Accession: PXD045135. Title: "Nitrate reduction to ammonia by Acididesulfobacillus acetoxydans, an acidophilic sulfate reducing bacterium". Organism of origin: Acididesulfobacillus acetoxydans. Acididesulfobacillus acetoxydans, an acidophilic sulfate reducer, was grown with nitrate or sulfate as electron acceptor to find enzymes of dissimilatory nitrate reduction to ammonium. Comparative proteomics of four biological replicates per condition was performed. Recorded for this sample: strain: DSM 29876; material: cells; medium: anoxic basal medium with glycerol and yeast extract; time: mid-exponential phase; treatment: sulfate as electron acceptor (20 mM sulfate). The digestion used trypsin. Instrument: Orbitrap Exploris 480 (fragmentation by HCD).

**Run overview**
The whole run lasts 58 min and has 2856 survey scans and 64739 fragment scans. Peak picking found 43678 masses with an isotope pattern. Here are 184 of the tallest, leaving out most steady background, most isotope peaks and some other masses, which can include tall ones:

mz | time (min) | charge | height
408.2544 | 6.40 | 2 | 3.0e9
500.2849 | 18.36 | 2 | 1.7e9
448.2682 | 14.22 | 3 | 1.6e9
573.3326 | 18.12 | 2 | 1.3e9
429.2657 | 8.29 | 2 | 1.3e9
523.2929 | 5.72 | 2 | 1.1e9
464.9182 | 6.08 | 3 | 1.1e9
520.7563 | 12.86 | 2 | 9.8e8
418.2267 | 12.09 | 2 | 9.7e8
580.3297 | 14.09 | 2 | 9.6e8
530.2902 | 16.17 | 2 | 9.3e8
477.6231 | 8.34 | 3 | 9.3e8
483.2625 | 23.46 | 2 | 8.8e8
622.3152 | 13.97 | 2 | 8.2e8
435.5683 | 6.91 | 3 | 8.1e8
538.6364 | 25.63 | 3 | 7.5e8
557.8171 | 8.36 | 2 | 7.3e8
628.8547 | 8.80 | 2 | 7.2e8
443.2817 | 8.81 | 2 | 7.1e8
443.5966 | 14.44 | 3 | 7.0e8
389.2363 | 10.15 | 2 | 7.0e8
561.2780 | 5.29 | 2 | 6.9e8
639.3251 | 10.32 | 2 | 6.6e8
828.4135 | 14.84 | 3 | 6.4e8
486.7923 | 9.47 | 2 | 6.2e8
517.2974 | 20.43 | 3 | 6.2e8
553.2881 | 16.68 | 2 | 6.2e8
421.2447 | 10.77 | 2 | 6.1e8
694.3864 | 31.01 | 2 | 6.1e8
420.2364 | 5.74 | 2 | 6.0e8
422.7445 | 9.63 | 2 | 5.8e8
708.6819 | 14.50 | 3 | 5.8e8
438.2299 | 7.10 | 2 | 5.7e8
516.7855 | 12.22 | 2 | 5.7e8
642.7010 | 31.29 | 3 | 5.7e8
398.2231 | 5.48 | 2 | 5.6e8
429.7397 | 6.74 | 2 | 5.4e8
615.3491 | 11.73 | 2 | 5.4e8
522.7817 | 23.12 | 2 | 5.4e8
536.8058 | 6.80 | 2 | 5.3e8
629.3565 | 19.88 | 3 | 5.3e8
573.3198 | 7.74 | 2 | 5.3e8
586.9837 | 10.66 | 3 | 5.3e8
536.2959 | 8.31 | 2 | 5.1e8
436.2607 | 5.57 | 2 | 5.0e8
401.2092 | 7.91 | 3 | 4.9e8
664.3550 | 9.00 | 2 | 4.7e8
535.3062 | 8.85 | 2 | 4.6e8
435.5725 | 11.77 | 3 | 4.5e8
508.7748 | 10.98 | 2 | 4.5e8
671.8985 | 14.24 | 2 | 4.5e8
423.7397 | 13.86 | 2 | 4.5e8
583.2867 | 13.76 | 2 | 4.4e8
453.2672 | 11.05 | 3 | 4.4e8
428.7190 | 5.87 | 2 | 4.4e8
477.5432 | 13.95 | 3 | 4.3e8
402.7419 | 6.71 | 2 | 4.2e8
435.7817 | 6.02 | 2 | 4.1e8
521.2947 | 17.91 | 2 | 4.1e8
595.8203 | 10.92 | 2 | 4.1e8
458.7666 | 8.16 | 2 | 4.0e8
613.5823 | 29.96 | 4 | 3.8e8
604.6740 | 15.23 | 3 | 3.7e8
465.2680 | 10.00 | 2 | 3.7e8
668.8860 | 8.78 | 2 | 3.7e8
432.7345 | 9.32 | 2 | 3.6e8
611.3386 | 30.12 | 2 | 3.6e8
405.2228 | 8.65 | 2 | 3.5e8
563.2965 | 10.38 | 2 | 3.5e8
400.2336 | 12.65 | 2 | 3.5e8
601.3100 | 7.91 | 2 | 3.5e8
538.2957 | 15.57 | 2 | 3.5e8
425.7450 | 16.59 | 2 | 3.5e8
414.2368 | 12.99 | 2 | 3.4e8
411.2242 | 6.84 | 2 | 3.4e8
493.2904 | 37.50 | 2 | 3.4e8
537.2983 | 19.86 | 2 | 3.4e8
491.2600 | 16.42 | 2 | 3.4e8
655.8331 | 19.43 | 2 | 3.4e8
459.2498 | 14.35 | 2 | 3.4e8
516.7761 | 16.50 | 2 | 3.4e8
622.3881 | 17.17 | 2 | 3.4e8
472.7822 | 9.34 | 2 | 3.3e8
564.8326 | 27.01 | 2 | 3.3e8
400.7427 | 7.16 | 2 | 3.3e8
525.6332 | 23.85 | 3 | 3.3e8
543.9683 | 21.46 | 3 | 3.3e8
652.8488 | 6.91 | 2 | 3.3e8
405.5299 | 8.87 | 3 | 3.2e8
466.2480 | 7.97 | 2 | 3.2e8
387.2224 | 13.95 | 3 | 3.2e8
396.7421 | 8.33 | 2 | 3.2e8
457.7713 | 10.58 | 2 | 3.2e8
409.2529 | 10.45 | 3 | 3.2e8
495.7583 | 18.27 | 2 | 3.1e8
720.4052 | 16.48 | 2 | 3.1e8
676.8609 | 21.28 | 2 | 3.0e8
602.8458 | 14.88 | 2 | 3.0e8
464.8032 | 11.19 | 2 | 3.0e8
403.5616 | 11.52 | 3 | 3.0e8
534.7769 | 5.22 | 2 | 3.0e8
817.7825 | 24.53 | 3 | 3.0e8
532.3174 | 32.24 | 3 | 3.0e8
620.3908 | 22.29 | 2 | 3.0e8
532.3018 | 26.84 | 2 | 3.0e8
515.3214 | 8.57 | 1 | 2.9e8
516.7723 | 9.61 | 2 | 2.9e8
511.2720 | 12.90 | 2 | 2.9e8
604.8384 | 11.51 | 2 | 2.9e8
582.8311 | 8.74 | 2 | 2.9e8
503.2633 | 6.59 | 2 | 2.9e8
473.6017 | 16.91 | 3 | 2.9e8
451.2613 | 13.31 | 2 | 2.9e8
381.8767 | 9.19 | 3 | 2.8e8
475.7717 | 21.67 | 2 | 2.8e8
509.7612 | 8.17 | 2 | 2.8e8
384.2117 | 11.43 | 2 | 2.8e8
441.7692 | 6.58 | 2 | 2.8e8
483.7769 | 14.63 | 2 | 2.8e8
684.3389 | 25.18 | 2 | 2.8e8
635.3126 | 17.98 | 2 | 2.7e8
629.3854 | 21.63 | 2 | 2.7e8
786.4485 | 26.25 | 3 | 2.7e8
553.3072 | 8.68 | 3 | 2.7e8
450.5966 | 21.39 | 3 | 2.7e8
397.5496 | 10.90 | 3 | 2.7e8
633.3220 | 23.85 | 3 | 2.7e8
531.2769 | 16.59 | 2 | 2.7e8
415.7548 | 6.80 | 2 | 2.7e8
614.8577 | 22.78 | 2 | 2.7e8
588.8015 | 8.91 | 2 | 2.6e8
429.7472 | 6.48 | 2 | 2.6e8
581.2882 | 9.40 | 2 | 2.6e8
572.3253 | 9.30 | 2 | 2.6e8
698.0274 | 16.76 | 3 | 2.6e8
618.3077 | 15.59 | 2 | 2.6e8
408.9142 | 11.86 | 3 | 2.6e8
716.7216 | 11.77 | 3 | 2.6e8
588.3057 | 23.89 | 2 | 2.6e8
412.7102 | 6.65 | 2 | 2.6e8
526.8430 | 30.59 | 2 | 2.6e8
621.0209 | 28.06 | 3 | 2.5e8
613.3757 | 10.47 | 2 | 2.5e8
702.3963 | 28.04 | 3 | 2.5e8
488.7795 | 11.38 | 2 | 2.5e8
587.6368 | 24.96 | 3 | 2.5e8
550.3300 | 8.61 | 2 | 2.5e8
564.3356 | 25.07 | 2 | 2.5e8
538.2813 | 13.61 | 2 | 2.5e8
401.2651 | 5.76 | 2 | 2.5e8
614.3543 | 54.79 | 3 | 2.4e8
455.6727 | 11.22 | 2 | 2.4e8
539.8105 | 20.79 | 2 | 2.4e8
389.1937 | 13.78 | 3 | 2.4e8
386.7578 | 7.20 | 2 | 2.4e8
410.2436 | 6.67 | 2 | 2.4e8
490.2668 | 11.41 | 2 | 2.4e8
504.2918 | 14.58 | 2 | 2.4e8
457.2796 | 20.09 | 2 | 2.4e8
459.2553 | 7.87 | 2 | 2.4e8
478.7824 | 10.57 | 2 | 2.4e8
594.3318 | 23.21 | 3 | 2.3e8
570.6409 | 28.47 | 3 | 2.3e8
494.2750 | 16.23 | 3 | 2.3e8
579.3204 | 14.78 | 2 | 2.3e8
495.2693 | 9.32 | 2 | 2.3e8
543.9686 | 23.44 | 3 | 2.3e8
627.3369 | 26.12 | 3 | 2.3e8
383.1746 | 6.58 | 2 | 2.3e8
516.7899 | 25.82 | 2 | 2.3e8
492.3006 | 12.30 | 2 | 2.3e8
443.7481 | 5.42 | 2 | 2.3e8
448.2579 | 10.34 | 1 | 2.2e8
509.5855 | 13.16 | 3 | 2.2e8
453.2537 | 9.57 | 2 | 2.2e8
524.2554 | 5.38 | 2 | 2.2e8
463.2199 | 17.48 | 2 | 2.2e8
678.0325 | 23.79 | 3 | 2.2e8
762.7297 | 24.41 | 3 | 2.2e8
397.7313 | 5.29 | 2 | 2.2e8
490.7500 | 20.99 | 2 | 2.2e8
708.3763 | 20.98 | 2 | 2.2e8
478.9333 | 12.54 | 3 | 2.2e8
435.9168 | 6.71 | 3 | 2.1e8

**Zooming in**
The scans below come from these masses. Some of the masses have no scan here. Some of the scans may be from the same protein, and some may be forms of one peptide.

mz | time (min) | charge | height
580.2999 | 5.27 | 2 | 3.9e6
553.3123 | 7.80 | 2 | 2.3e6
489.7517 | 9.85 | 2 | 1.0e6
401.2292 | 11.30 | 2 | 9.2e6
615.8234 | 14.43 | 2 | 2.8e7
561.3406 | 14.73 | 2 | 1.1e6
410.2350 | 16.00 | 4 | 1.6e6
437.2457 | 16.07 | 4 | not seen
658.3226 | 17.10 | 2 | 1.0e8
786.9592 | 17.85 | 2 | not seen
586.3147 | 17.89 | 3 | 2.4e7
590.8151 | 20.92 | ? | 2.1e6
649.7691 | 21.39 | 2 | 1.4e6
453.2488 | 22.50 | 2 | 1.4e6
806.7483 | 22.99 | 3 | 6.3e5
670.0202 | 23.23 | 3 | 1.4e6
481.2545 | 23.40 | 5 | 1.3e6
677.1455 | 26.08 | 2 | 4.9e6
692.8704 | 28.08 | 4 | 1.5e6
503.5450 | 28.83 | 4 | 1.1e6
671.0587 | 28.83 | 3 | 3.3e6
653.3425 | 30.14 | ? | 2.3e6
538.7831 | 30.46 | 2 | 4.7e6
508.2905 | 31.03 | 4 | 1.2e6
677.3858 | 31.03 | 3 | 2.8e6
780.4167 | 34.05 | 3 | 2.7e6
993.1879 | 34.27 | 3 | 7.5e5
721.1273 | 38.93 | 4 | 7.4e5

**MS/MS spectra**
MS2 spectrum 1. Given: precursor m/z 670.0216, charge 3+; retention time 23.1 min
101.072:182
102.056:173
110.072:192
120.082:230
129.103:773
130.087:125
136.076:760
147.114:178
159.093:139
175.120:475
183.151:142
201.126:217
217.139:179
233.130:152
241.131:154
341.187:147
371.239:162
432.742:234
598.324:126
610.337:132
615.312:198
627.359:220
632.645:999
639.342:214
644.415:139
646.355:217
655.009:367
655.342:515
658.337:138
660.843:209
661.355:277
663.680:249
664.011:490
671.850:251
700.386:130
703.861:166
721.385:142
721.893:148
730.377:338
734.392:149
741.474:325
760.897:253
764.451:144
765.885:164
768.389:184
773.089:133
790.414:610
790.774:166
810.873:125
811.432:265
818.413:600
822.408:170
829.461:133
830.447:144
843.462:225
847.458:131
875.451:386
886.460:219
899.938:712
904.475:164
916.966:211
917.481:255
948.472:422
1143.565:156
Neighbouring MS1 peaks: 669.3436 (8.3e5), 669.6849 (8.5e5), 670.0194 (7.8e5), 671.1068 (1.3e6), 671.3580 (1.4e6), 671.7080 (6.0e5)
Best hit: TRTLEEVGQEFGVTRER via the M+1 peak
Reliability: good
Source protein: RNA polymerase sigma factor SigA (sigA, A0A8S0Y4Z0)
What each peak is: {"Q immonium": 101.07, "E immonium": 102.06, "F immonium": 120.08, "y1": 175.12, "b2-NH3": 241.13, "y7²⁺": 432.74, "y11²⁺": 639.34, "parent-H2O³⁺": 663.68, "parent-NH3³⁺": 664.01, "y6-NH3": 700.39, "y12²⁺": 703.86, "b6": 730.38, "b14-NH3²⁺": 765.89, "y13²⁺": 768.39, "b7-H2O": 811.43, "b7": 829.46, "y7-NH3": 847.46, "y15²⁺": 875.45, "b8": 886.46, "b16²⁺": 916.97, "b10": 1143.57}

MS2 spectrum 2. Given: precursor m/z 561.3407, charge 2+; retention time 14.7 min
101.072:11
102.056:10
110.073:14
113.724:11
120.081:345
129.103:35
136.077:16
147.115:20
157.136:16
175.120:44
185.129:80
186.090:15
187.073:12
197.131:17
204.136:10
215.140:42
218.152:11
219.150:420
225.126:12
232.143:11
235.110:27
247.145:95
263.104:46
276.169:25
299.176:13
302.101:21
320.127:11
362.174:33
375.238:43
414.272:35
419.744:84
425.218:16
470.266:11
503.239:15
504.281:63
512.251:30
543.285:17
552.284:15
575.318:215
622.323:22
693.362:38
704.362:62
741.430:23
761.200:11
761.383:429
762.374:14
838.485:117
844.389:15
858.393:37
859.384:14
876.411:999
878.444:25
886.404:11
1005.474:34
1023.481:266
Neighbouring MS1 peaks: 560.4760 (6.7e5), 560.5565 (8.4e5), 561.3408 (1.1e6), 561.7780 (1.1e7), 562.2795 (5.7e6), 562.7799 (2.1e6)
Best hit: LAVPAQQPIGK
Reliability: good
Source protein: ABC transporter (DEACI_2557, A0A8S0XC20)
What each peak is: {"Q immonium": 101.07, "y1-H2O": 129.10, "y1": 147.12, "a2": 157.14, "b2": 185.13, "y2": 204.14, "y4": 414.27, "y8²⁺": 419.74, "y7": 741.43, "y8": 838.49}
Likely co-fragmented peptide: VFDGEAEVTR (2+, m/z 561.78): y1 175.12, b2 247.15, y2 276.17, b3 362.17, y3 375.24, y4 504.28, y5 575.32, y6 704.36, y7 761.38, y8 876.41, y9 1023.48

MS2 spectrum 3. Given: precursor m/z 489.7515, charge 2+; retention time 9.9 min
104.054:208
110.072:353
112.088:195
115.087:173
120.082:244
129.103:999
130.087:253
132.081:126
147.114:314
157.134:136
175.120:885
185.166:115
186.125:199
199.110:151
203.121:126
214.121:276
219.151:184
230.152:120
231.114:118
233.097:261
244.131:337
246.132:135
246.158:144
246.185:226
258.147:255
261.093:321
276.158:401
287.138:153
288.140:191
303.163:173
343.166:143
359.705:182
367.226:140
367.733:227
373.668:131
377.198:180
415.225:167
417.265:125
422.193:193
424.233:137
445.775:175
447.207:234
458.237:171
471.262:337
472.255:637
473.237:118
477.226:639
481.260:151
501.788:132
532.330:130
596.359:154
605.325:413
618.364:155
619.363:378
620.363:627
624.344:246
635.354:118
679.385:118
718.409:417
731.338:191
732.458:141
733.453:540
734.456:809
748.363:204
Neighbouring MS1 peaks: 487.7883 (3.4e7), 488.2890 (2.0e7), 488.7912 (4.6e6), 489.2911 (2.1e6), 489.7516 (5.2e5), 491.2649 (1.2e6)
Best hit: unidentified

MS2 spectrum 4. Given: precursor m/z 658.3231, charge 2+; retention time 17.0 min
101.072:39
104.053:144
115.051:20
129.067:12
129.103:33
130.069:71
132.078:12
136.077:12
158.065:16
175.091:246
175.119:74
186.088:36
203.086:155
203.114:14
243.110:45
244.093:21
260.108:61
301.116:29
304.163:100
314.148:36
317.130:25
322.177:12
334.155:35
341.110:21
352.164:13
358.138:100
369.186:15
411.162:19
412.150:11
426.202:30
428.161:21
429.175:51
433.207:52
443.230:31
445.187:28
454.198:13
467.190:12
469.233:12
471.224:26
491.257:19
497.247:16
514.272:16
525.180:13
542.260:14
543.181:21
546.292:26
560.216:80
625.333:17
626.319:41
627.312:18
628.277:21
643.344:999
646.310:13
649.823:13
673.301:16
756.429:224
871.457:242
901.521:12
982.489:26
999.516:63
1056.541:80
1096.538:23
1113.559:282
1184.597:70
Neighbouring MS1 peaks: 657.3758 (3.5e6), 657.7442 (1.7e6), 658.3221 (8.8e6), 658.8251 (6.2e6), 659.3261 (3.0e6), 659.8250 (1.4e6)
Best hit: MAGGQDIPIEER
Reliability: firm
Source protein: Methylthioribose-1-phosphate isomerase (mtnA, A0A8S0X6P2)
What each peak is: {"Q immonium": 101.07, "M immonium": 104.05, "int. GG": 115.05, "int. AG": 129.07, "a2": 175.09, "y1": 175.12, "int. GQ": 186.09, "b2": 203.09, "int. GGQ": 243.11, "int. QD": 244.09, "b3": 260.11, "int. GQD": 301.12, "y2": 304.16, "int. AGGQ": 314.15, "b4": 317.13, "int. GGQD": 358.14, "b5-NH3": 428.16, "y3": 433.21, "b5": 445.19, "int. PIEE": 469.23, "y8-H2O²⁺": 491.26, "y4": 546.29, "b6": 560.22, "y5-H2O": 625.33, "y5-NH3": 626.32, "y5": 643.34, "b7": 673.30, "y6": 756.43, "y7": 871.46, "y8-NH3": 982.49, "y8": 999.52, "y9": 1056.54, "y10-NH3": 1096.54, "y10": 1113.56, "y11": 1184.60}

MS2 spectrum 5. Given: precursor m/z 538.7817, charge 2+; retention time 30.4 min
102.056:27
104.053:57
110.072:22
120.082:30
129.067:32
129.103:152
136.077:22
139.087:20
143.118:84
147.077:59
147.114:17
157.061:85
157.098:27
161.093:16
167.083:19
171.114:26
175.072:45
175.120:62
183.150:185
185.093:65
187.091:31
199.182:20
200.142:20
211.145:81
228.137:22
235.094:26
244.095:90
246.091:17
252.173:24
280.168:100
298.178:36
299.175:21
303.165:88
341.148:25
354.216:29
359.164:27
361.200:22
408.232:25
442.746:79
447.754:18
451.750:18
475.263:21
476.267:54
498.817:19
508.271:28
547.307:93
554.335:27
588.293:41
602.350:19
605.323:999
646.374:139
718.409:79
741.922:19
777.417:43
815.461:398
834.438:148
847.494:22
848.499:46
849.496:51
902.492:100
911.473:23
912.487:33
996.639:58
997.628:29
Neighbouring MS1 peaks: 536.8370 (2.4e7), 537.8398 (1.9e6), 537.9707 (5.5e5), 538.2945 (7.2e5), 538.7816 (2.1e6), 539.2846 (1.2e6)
Best hit: SSSPIPFWR
Reliability: firm
Source protein: Diadenylate cyclase (dacA, A0A8S0W742)
What each peak is: {"F immonium": 120.08, "a2": 147.08, "b2-H2O": 157.06, "int. SP-CO": 157.10, "int. SP-H2O": 167.08, "b2": 175.07, "y1": 175.12, "int. PI-CO": 183.15, "int. SP": 185.09, "int. PI": 211.15, "b3-H2O": 244.10, "int. SPI-H2O": 280.17, "int. SPI": 298.18, "y4²⁺": 303.17, "b4-H2O": 341.15, "y2": 361.20, "y6²⁺": 408.23, "y7-H2O²⁺": 442.75, "y7²⁺": 451.75, "y3": 508.27, "y4-NH3": 588.29, "y4": 605.32, "y5": 718.41, "y6": 815.46, "y7": 902.49}
Likely co-fragmented peptide: AGLGMVAGMLR (2+, m/z 538.29): b2 129.07, b4 299.18, y4 476.27, y5 547.31, y6 646.37, y7 777.42, y8 834.44

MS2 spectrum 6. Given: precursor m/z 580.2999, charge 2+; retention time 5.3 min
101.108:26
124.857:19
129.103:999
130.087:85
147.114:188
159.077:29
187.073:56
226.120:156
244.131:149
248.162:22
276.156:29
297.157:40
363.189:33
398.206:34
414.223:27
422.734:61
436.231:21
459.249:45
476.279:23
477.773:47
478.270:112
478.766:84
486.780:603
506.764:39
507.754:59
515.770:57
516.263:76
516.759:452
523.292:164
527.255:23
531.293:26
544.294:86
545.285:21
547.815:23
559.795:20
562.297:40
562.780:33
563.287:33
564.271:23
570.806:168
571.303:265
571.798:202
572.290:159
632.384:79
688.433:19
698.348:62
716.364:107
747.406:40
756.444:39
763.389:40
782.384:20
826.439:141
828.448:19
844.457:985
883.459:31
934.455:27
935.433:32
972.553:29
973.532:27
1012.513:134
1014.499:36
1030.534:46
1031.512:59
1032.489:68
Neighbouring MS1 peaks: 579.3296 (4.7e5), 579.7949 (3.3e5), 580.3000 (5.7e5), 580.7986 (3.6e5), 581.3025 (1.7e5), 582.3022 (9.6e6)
Best hit: KPGNAQGQMTK
Reliability: good
Source protein: Protein translocase subunit SecE (secE, A0A8S0XV98)
What each peak is: {"a1": 101.11, "y1-H2O": 129.10, "y1-NH3": 130.09, "y1": 147.11, "b5-NH3²⁺": 226.12, "y2": 248.16, "y10²⁺": 516.26, "y5": 564.27, "parent-H2O²⁺": 571.30, "parent-NH3²⁺": 571.80, "y7": 763.39, "y9": 934.46, "y10": 1031.51}

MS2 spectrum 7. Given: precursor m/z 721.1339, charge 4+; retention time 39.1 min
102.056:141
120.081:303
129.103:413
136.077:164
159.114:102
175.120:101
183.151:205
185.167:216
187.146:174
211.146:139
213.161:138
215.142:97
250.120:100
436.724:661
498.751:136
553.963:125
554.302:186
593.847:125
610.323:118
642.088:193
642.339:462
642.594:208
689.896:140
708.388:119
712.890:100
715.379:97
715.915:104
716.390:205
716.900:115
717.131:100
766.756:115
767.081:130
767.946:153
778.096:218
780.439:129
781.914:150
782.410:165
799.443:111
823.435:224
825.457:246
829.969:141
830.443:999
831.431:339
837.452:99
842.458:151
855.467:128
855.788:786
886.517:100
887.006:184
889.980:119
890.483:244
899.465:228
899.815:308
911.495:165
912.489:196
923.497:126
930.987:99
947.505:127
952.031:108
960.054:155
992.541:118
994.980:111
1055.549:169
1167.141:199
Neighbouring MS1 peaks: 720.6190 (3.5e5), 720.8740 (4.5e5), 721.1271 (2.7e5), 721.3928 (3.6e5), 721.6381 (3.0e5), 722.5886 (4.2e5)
Best hit: PFNRAEPSPLLPFNDDLALGRAMLAR
Reliability: tentative
Source protein: Hydrogenase expression/formation protein HypD (DEACI_0829, A0A8S0XVB3), if the peptide is right
What each peak is: {"E immonium": 102.06, "F immonium": 120.08, "y1": 175.12, "b9²⁺": 498.75, "y15³⁺": 553.96, "y15³⁺ M+1": 554.30, "y11²⁺": 593.85, "y13²⁺": 708.39, "y14²⁺": 781.91, "b14-NH3²⁺": 782.41, "y15²⁺": 830.44}

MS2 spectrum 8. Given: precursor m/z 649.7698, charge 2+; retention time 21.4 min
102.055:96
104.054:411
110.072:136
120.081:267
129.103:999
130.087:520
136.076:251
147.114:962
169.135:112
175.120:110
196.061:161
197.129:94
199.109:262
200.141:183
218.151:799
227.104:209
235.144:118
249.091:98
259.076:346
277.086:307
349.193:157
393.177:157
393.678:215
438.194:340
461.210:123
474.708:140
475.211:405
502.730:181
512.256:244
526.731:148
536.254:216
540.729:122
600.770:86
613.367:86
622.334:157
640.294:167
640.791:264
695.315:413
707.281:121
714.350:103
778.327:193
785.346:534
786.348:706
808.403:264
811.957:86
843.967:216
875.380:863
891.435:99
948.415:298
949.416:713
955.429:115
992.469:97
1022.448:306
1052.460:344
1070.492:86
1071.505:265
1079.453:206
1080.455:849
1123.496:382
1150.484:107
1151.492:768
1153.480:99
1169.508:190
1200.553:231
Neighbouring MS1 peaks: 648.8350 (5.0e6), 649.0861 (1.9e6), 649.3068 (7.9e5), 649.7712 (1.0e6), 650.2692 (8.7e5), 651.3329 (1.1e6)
Best hit: none found

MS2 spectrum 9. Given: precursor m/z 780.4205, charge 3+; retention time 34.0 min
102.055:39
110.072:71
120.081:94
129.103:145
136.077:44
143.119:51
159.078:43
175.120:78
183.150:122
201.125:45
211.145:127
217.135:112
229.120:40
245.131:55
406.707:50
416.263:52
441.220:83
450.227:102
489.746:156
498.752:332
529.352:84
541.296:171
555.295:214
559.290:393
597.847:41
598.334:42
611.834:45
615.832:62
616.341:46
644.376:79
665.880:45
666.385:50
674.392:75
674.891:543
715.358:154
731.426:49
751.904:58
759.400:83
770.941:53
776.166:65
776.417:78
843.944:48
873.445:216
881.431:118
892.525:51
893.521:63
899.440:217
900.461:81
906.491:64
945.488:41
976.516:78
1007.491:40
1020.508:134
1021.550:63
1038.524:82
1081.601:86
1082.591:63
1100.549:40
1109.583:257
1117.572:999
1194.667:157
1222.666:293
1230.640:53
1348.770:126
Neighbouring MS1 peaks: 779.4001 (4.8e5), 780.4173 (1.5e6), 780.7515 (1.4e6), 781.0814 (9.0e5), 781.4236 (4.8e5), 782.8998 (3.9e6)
Best hit: PFNRAEPSPLLPFNDDLALGR
Reliability: good
Source protein: Hydrogenase expression/formation protein HypD (DEACI_0829, A0A8S0XVB3)
What each peak is: {"E immonium": 102.06, "F immonium": 120.08, "y1": 175.12, "int. PL-CO": 183.15, "int. DL-CO": 201.13, "int. PL": 211.15, "a2": 217.14, "int. DL": 229.12, "b2": 245.13, "b7²⁺": 406.71, "y4": 416.26, "b8-H2O²⁺": 441.22, "b8²⁺": 450.23, "b9-H2O²⁺": 489.75, "b9²⁺": 498.75, "y5": 529.35, "b10²⁺": 555.30, "y10²⁺": 559.29, "b11²⁺": 611.83, "y11²⁺": 615.83, "y6": 644.38, "b6": 715.36, "y7": 759.40, "y8": 873.45, "b8-H2O": 881.43, "b8": 899.44, "y9": 1020.51, "y10-NH3": 1100.55, "b10": 1109.58, "y10": 1117.57, "a11": 1194.67, "b11": 1222.67, "y11": 1230.64}

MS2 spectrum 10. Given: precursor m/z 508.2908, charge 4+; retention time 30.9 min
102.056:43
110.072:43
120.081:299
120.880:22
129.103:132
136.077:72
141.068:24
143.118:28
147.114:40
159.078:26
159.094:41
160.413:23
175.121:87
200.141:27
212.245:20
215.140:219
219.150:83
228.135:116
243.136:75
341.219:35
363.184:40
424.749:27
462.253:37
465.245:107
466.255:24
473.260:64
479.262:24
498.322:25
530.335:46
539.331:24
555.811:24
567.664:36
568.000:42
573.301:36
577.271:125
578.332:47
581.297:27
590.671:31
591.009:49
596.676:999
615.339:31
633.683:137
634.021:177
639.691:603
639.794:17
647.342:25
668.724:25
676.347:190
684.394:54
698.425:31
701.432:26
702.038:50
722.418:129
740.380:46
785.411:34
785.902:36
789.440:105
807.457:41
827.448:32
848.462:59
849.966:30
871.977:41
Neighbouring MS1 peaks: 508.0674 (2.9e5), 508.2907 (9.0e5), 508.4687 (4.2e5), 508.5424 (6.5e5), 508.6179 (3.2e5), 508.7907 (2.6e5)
Best hit: LESTRPTAVNLFWALRR
Reliability: firm
Source protein: Methylthioribose-1-phosphate isomerase (mtnA, A0A8S0X6P2)
What each peak is: {"E immonium": 102.06, "F immonium": 120.08, "W immonium": 159.09, "y1": 175.12, "int. NL-CO": 200.14, "a2": 215.14, "int. NL": 228.14, "b2": 243.14, "y6²⁺": 424.75, "y4-NH3": 498.32, "y14³⁺": 567.66, "y14³⁺ M+1": 568.00, "y15³⁺": 596.68, "y16³⁺": 639.69, "y5-NH3": 684.39, "y5": 701.43, "y12²⁺": 722.42, "b7": 785.41}

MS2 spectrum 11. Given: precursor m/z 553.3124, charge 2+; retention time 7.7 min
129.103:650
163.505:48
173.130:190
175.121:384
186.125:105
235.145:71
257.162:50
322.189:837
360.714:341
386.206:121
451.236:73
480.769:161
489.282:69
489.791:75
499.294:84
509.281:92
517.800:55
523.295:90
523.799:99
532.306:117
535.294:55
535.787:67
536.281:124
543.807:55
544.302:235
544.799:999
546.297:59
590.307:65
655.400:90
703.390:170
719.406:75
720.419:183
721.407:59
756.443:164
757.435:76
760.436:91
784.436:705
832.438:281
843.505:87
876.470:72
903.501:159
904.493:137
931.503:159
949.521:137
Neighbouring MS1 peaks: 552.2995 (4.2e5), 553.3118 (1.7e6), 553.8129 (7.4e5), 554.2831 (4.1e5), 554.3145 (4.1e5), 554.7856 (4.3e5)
Best hit: AGKEIREFR
Reliability: firm
Source protein: Methylthioribose-1-phosphate isomerase (mtnA, A0A8S0X6P2)
What each peak is: {"y1": 175.12, "int. GK": 186.13, "b3": 257.16, "y2": 322.19, "y5²⁺": 360.71, "b4": 386.21, "y3": 451.24, "y7-NH3²⁺": 480.77, "y7²⁺": 489.28, "b5": 499.29, "y8-NH3²⁺": 509.28, "y8²⁺": 517.80, "parent-H2O²⁺": 544.30, "parent-NH3²⁺": 544.80, "y4-NH3": 590.31, "b6": 655.40, "y5-NH3": 703.39, "y5": 720.42, "a7": 756.44, "b7": 784.44, "y6-NH3": 832.44, "b8": 931.50}

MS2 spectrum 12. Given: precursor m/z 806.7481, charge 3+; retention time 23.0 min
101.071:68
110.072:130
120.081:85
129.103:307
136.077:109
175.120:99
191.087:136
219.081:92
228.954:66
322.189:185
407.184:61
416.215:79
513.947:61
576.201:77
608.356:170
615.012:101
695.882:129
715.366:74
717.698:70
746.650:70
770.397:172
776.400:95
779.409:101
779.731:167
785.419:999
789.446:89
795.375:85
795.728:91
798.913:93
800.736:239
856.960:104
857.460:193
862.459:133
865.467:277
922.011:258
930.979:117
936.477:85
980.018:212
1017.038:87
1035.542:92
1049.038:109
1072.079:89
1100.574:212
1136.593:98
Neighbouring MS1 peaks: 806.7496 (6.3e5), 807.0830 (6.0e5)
Best hit: M(ox)AGGQDIPIEERAGKEIREFR
Reliability: good
Source protein: Methylthioribose-1-phosphate isomerase (mtnA, A0A8S0X6P2)
What each peak is: {"Q immonium": 101.07, "F immonium": 120.08, "y1": 175.12, "a2": 191.09, "b2": 219.08, "y2": 322.19, "b6": 576.20, "y11²⁺": 695.88, "parent-CH4SO³⁺": 785.42, "parent-H2O³⁺": 800.74, "y14-NH3²⁺": 856.96, "y14-NH3²⁺ M+1": 857.46, "y14²⁺": 865.47, "y15²⁺": 922.01, "b19²⁺": 1049.04, "y18²⁺": 1072.08, "y19²⁺": 1100.57}

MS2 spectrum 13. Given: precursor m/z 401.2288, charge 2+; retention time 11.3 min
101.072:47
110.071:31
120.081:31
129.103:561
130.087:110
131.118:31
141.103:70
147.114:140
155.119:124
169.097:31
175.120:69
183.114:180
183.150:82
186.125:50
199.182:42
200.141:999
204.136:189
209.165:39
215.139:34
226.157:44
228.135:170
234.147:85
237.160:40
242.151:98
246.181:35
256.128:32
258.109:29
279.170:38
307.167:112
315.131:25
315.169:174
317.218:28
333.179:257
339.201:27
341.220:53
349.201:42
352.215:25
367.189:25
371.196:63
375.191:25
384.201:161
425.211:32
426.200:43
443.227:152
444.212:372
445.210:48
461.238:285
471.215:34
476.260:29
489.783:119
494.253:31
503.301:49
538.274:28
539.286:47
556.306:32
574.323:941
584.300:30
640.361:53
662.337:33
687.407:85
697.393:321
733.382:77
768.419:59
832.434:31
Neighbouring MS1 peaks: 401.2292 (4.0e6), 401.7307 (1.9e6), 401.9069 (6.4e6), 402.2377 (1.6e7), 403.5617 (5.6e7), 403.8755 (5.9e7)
Best hit: NLLQEGK
Reliability: firm
Source protein: RNA polymerase sigma factor SigA (sigA, A0A8S0Y4Z0)
What each peak is: {"Q immonium": 101.07, "y1-H2O": 129.10, "y1-NH3": 130.09, "y1": 147.11, "y2-H2O": 186.13, "a2": 200.14, "y2": 204.14, "b2": 228.14, "int. LQ": 242.15, "int. QE": 258.11, "int. QEG": 315.13, "y3-H2O": 315.17, "y3": 333.18, "b3": 341.22, "int. LQE": 371.20, "y4-H2O": 443.23, "y4-NH3": 444.21, "y4": 461.24, "y5": 574.32, "y6": 687.41}

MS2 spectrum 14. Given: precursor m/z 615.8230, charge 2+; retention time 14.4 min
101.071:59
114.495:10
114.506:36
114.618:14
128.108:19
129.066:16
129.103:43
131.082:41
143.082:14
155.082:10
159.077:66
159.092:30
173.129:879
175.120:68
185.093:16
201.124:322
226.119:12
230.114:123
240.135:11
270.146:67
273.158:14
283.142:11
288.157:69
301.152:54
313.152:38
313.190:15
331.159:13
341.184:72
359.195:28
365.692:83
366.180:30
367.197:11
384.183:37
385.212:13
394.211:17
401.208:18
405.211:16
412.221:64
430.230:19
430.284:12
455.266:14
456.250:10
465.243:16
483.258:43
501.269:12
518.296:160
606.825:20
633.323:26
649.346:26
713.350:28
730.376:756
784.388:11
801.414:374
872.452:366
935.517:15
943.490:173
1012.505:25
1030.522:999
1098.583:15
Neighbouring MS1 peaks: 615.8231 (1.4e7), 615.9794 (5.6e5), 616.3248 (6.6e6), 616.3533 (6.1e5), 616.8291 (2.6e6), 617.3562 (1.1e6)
Best hit: TVSAAAPDLTER
Reliability: firm
Source protein: DAK2 domain fusion protein YloV (DEACI_0846, A0A8S0Y449)
What each peak is: {"int. SA-CO": 131.08, "int. AA": 143.08, "int. SA": 159.08, "a2": 173.13, "y1": 175.12, "b2": 201.12, "int. SAA": 230.11, "int. AAP": 240.14, "b3-H2O": 270.15, "b3": 288.16, "int. SAAA": 301.15, "b4-H2O": 341.18, "b4": 359.20, "y6²⁺": 365.69, "y7²⁺": 401.21, "y3": 405.21, "b5-H2O": 412.22, "b5": 430.23, "b6-H2O": 483.26, "b6": 501.27, "y4": 518.30, "y5": 633.32, "b8": 713.35, "y6": 730.38, "y7-NH3": 784.39, "y7": 801.41, "y8": 872.45, "y9": 943.49, "y10-H2O": 1012.51, "y10": 1030.52}

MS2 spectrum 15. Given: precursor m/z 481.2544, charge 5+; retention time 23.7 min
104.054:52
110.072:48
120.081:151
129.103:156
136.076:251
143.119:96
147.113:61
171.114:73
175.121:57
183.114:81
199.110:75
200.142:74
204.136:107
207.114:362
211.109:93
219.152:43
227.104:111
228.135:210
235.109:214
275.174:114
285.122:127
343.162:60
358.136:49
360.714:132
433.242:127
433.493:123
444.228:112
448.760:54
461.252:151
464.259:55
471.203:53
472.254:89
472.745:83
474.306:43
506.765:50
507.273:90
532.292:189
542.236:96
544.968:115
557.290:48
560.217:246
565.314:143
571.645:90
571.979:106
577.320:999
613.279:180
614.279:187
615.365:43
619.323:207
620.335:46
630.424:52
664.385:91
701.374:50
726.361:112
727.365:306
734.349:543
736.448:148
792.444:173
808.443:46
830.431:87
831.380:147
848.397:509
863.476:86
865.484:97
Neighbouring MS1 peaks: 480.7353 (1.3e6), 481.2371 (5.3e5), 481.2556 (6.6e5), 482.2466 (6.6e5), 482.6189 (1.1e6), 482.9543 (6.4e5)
Relative to scan 12, the neutral mass is about 15.99 Da lighter. The peaks in common include that scan's y1 and y14²⁺. Moved by the same mass: that scan's b6 to 560.22.
Best hit: MAGGQDIPIEERAGKEIREFR
Reliability: good
Source protein: Methylthioribose-1-phosphate isomerase (mtnA, A0A8S0X6P2)
What each peak is: {"M immonium": 104.05, "F immonium": 120.08, "y1": 175.12, "int. GGQD": 358.14, "y5²⁺": 360.71, "y11³⁺": 464.26, "y12³⁺": 507.27, "y13³⁺": 544.97, "b6": 560.22, "y14³⁺": 577.32, "y13-NH3²⁺": 808.44, "y14²⁺": 865.48}
Likely co-fragmented peptide: AYLAAWHE (2+, m/z 480.74): b2 235.11, y2 285.12, y3 471.20, y4 542.24, y5 613.28, y6 726.36

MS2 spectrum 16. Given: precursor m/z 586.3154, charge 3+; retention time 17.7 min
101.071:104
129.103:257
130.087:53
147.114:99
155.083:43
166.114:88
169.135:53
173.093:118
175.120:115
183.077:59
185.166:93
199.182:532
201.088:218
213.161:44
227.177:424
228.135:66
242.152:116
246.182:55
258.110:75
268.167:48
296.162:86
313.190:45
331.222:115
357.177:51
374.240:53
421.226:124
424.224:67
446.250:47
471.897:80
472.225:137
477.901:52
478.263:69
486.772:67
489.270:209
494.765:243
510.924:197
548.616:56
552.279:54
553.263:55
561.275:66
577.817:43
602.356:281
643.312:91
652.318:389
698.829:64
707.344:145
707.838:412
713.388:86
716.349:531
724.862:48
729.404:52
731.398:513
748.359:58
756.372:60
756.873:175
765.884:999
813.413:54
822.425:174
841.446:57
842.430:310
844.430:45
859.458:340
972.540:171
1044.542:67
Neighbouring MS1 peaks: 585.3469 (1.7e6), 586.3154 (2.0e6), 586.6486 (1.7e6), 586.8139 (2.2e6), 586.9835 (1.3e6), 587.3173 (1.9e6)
Best hit: LLVQEADKIADDDRR
Reliability: firm
Source protein: Methylthioribose-1-phosphate isomerase (mtnA, A0A8S0X6P2)
What each peak is: {"Q immonium": 101.07, "y2²⁺": 166.11, "y1": 175.12, "int. LV-CO": 185.17, "a2": 199.18, "int. LV": 213.16, "b2": 227.18, "int. VQ": 228.14, "int. QE": 258.11, "y2": 331.22, "int. VQE": 357.18, "y3": 446.25, "y12³⁺": 477.90, "y8²⁺": 494.77, "y13³⁺": 510.92, "y14³⁺": 548.62, "y9²⁺": 552.28, "y4": 561.28, "y11-H2O²⁺": 643.31, "y11²⁺": 652.32, "y12-H2O²⁺": 707.34, "y12-NH3²⁺": 707.84, "y12²⁺": 716.35, "y13-H2O²⁺": 756.87, "y13²⁺": 765.88, "y14-H2O²⁺": 813.41, "y14²⁺": 822.43}
Likely co-fragmented peptide: EALQEIDQVK (2+, m/z 586.81): y1 147.11, b2 201.09, y2 246.18, y3 374.24, y4 489.27, y5 602.36, y6 731.40, y7 859.46, y8 972.54

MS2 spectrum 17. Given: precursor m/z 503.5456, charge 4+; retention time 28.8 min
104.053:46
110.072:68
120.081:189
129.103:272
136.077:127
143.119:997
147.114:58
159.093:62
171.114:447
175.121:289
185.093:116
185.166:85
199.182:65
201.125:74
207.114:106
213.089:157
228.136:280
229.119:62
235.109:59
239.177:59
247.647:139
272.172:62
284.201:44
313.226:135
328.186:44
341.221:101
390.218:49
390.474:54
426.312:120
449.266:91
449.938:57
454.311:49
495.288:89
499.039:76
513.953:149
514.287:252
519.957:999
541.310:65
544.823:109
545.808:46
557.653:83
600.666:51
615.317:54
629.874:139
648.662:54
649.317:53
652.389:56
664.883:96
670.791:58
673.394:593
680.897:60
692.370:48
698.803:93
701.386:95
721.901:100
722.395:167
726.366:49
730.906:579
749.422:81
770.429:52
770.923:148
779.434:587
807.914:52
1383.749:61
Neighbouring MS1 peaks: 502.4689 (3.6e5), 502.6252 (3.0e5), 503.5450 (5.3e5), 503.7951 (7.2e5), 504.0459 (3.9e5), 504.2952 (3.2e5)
Best hit: GLGLLPDSGLVLRPEYRR
Reliability: firm
Source protein: Hydrogenase expression/formation protein HypD (DEACI_0829, A0A8S0XVB3)
What each peak is: {"Y immonium": 136.08, "a2": 143.12, "b2": 171.11, "y1": 175.12, "int. PD-CO": 185.09, "int. PD": 213.09, "b3": 228.14, "y3²⁺": 247.65, "int. LGL": 284.20, "a4": 313.23, "b4": 341.22, "a5": 426.31, "y11³⁺": 449.27, "b5": 454.31, "y7²⁺": 495.29, "parent-H2O⁴⁺": 499.04, "y13³⁺": 519.96, "y8²⁺": 544.82, "y14³⁺": 557.65, "y10²⁺": 629.87, "y11-NH3²⁺": 664.88, "y11²⁺": 673.39, "y12-H2O²⁺": 721.90, "y12-NH3²⁺": 722.40, "y12²⁺": 730.91, "y13-H2O²⁺": 770.43, "y13-NH3²⁺": 770.92, "y13²⁺": 779.43}

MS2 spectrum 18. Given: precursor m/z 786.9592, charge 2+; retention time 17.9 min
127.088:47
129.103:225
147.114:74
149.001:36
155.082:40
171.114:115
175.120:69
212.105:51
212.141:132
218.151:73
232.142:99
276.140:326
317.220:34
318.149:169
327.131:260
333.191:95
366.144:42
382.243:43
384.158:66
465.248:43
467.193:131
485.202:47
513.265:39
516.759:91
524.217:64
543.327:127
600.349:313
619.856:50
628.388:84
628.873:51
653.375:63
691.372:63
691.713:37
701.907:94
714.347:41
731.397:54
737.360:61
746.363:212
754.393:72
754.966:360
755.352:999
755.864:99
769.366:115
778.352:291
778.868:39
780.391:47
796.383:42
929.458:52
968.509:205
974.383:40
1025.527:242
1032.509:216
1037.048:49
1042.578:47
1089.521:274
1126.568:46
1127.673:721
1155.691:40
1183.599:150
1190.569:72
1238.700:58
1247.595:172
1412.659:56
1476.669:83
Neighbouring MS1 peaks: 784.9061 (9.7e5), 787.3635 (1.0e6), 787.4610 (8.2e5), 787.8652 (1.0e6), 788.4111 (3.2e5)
Best hit: AVM(ox)KPVEGTILTVAK
Reliability: firm
Source protein: DAK2 domain fusion protein YloV (DEACI_0846, A0A8S0Y449)
What each peak is: {"y1-H2O": 129.10, "y1": 147.11, "b2": 171.11, "y2": 218.15, "y3": 317.22, "b3": 318.15, "b9²⁺": 465.25, "y12²⁺": 628.39, "y13²⁺": 701.91, "parent-CH4SO²⁺": 754.97, "y11": 1127.67, "b12-H2O": 1238.70}
Likely co-fragmented peptide: PGGDGTGPM(ox)GMGPLTGR (2+, m/z 787.36): b2 155.08, y1 175.12, b3 212.11, y2 232.14, b4 327.13, y3 333.19, b6 485.20, y5 543.33, y6 600.35, b11 974.38, y10 1032.51, y11 1089.52, y12 1190.57, y13 1247.60, y16 1476.67

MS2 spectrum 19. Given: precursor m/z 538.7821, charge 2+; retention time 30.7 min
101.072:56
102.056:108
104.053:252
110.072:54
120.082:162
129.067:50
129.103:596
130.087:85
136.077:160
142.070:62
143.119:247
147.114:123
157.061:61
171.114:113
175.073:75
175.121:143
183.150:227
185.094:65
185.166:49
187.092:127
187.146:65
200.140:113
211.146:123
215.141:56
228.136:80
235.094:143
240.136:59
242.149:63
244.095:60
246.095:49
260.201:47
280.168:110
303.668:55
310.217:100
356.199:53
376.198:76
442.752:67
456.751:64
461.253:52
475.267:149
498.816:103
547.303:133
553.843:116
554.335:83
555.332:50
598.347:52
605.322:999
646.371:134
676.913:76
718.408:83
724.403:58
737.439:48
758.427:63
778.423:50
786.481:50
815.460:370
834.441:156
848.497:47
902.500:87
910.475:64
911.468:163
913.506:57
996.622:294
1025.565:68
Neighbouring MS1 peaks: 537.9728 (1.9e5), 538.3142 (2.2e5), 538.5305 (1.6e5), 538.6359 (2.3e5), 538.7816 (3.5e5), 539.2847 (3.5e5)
The same precursor as scan 5 and at about the same time. Recurring here: that scan's b2, y1, y4, y5, y6 and y7.
Best hit: SSSPIPFWR
Reliability: firm
Source protein: Diadenylate cyclase (dacA, A0A8S0W742)
What each peak is: {"F immonium": 120.08, "b2-H2O": 157.06, "b2": 175.07, "y1": 175.12, "b3-H2O": 244.10, "y7-H2O²⁺": 442.75, "y4": 605.32, "y5": 718.41, "y6": 815.46, "y7": 902.50}
Likely co-fragmented peptide: RPELVEADIIVSGGR (3+, m/z 537.64): y4 376.20, y5 475.27, b6 724.40, b8 910.48

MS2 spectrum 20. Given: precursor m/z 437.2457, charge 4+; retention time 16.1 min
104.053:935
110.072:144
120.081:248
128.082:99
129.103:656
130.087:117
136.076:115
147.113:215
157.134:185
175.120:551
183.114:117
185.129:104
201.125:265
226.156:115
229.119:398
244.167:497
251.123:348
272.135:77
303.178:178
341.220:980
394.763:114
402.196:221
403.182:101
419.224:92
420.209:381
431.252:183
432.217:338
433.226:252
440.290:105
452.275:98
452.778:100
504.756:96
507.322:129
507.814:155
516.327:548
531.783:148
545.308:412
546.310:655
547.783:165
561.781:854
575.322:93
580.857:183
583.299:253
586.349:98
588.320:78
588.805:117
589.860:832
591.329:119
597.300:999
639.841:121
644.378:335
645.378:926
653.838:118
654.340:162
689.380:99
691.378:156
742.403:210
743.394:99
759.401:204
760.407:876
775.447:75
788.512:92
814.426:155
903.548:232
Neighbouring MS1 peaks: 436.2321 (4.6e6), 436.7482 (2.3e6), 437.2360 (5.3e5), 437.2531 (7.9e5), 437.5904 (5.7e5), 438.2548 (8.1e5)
Best hit: MNRLLGEHGNALVPPK
Reliability: firm
Source protein: Methylthioribose-1-phosphate isomerase (mtnA, A0A8S0X6P2)
What each peak is: {"M immonium": 104.05, "H immonium": 110.07, "y1-H2O": 129.10, "y1-NH3": 130.09, "y1": 147.11, "y2-H2O": 226.16, "y2": 244.17, "y3": 341.22, "b3": 402.20, "y4": 440.29, "b9²⁺": 504.76, "b10²⁺": 561.78, "b11²⁺": 597.30, "b12²⁺": 653.84, "b12²⁺ M+1": 654.34, "b14-NH3²⁺": 743.39, "b7": 814.43}

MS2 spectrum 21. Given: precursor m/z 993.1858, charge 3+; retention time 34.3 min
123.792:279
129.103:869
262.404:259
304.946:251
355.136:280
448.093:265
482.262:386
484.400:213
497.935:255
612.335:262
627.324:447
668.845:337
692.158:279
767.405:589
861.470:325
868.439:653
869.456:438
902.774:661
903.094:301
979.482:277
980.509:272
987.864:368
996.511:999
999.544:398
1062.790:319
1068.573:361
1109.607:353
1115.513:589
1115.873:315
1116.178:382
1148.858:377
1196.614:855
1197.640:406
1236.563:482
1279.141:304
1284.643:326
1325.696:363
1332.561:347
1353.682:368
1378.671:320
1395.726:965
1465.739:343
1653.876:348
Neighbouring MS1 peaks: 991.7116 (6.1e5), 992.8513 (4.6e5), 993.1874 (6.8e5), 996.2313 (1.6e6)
Best hit: GVAKGLDGLDAANATQVAQSLQTGVETAYK via the M+1 peak
Reliability: fair
Other possibilities: GVAKGLDGLDAANATQ(deam)VAQSLQTGVETAYK [speculative]
Source protein: DAK2 domain fusion protein YloV (DEACI_0846, A0A8S0Y449)
What each peak is (top candidate): {"a2": 129.10, "y4": 482.26, "b14²⁺": 627.32, "b15-H2O²⁺": 668.85, "y7": 767.41, "y8": 868.44, "y9-NH3": 979.48, "b11-NH3": 980.51, "y9": 996.51, "b12": 1068.57, "y11": 1196.61, "y13-NH3": 1378.67, "y13": 1395.73, "b16-NH3": 1465.74}

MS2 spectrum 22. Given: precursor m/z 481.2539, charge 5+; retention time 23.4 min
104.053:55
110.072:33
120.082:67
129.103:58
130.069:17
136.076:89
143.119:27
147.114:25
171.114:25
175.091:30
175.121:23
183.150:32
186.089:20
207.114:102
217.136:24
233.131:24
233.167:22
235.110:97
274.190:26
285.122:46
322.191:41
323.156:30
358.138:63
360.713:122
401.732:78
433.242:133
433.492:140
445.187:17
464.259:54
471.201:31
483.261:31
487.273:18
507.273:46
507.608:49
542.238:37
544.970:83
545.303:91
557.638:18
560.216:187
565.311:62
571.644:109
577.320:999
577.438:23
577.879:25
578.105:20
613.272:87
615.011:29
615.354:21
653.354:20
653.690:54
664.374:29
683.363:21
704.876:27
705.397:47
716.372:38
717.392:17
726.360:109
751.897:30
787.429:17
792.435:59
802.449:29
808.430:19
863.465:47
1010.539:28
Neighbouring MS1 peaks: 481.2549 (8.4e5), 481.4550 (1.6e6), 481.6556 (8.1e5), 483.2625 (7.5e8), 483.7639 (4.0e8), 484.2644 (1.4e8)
The same precursor as scan 15 and at about the same time. Shared peaks include scan 15's b6, y1, y5²⁺, y11³⁺, y12³⁺, y13³⁺ and y14³⁺.
Best hit: MAGGQDIPIEERAGKEIREFR
Reliability: good
Source protein: Methylthioribose-1-phosphate isomerase (mtnA, A0A8S0X6P2)
What each peak is: {"M immonium": 104.05, "F immonium": 120.08, "a2": 175.09, "y1": 175.12, "int. GQ": 186.09, "y2": 322.19, "int. GGQD": 358.14, "y5²⁺": 360.71, "b5": 445.19, "y11³⁺": 464.26, "y12³⁺": 507.27, "y12³⁺ M+1": 507.61, "y13³⁺": 544.97, "y13³⁺ M+1": 545.30, "b6": 560.22, "y14³⁺": 577.32, "y15³⁺": 615.01, "y16³⁺": 653.35, "y12-NH3²⁺": 751.90, "y13-NH3²⁺": 808.43}
Likely co-fragmented peptide: AYLAAWHE (2+, m/z 480.74): b2 235.11, y2 285.12, y3 471.20, y4 542.24, y5 613.27, y6 726.36

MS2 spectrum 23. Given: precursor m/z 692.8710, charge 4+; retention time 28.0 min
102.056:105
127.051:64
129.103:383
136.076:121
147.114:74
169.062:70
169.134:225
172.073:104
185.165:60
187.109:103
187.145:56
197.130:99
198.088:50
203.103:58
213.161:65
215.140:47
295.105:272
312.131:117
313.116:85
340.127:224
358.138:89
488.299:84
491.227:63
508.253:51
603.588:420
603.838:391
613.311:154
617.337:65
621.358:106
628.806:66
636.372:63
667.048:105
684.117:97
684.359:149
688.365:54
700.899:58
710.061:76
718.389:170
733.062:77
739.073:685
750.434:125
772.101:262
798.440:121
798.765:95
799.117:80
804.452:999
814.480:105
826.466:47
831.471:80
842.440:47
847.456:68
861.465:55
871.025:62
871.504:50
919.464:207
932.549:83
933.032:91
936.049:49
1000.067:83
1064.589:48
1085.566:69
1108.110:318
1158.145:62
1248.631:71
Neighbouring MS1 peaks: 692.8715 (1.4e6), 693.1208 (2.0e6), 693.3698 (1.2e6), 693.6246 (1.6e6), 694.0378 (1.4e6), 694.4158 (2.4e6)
Best hit: EGGNPVSEEELKVESVRNLLQEGKK
Reliability: firm
Source protein: RNA polymerase sigma factor SigA (sigA, A0A8S0Y4Z0)
What each peak is: {"a1": 102.06, "y1-H2O": 129.10, "y1": 147.11, "b2-H2O": 169.06, "int. PV-CO": 169.13, "int. GN": 172.07, "int. VS": 187.11, "int. PV": 197.13, "b4-H2O": 340.13, "b4": 358.14, "y11²⁺": 636.37, "y17³⁺": 667.05, "parent-H2O⁴⁺": 688.37, "y12²⁺": 700.90, "y18³⁺": 710.06, "y19³⁺": 739.07, "y13²⁺": 750.43, "y20³⁺": 772.10, "y21³⁺": 804.45, "y14²⁺": 814.48, "y23³⁺": 861.47, "y15²⁺": 871.03, "y17²⁺": 1000.07, "y18²⁺": 1064.59, "y19²⁺": 1108.11}
Likely co-fragmented peptide: KLPQEFIDNYLTEGGARK (3+, m/z 693.71): y5 488.30, y6 617.34, y7 718.39, y8 831.47, b9 1085.57, b10 1248.63

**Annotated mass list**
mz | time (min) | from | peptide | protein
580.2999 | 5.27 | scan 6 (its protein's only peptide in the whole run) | KPGNAQGQMTK | secE (rests on one peptide)
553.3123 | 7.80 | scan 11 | AGKEIREFR | mtnA
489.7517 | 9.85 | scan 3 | unlabelled | -
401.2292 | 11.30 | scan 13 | NLLQEGK | sigA
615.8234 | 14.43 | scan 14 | TVSAAAPDLTER | DAK2 domain fusion protein YloV (A0A8S0Y449)
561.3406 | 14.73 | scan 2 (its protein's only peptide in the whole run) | LAVPAQQPIGK | ABC transporter (A0A8S0XC20) (rests on one peptide)
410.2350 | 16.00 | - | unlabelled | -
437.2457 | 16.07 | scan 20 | MNRLLGEHGNALVPPK | mtnA
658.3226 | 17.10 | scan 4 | MAGGQDIPIEER | mtnA
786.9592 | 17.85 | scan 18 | AVM(ox)KPVEGTILTVAK | DAK2 domain fusion protein YloV (A0A8S0Y449)
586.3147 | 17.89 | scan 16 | LLVQEADKIADDDRR | mtnA
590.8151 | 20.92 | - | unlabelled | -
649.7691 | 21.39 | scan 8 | unlabelled | -
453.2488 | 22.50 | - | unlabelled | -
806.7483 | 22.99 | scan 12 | M(ox)AGGQDIPIEERAGKEIREFR | mtnA
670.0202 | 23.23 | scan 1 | TRTLEEVGQEFGVTRER via the M+1 peak | sigA
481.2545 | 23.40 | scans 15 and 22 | MAGGQDIPIEERAGKEIREFR | mtnA
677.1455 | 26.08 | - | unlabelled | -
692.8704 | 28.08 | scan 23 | EGGNPVSEEELKVESVRNLLQEGKK | sigA
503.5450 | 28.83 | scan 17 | GLGLLPDSGLVLRPEYRR | Hydrogenase expression/formation protein HypD (A0A8S0XVB3)
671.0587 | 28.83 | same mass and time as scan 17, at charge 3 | GLGLLPDSGLVLRPEYRR | Hydrogenase expression/formation protein HypD (A0A8S0XVB3)
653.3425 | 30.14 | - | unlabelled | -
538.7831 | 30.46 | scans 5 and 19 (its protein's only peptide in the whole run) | SSSPIPFWR | dacA (rests on one peptide)
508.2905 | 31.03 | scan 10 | LESTRPTAVNLFWALRR | mtnA
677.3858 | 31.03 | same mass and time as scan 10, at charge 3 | LESTRPTAVNLFWALRR | mtnA
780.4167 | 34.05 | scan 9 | PFNRAEPSPLLPFNDDLALGR | Hydrogenase expression/formation protein HypD (A0A8S0XVB3)
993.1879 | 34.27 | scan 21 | GVAKGLDGLDAANATQVAQSLQTGVETAYK via the M+1 peak (uncertain) | DAK2 domain fusion protein YloV (A0A8S0Y449)
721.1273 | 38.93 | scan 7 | PFNRAEPSPLLPFNDDLALGRAMLAR (uncertain) | Hydrogenase expression/formation protein HypD (A0A8S0XVB3), if the peptide is right

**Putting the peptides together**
- Scans 1, 13 and 23: 3 peptides of RNA polymerase sigma factor SigA (sigA, A0A8S0Y4Z0). These scans cover residues 16-40 and 353-369 of its 395 residues.
- Scans 4, 10, 11, 12, 15, 16, 20 and 22: 6 peptides of Methylthioribose-1-phosphate isomerase (mtnA, A0A8S0X6P2). These scans cover residues 82-98, 118-148 and 276-296 of its 346 residues.
- Scans 9 and 17: 2 peptides of Hydrogenase expression/formation protein HypD (DEACI_0829, A0A8S0XVB3). These scans cover residues 2-22 and 291-308 of its 378 residues. Scan 7 may belong here too.
- Scans 14, 18 and 21: 3 peptides of DAK2 domain fusion protein YloV (DEACI_0846, A0A8S0Y449). These scans cover residues 101-145 and 221-232 of its 607 residues.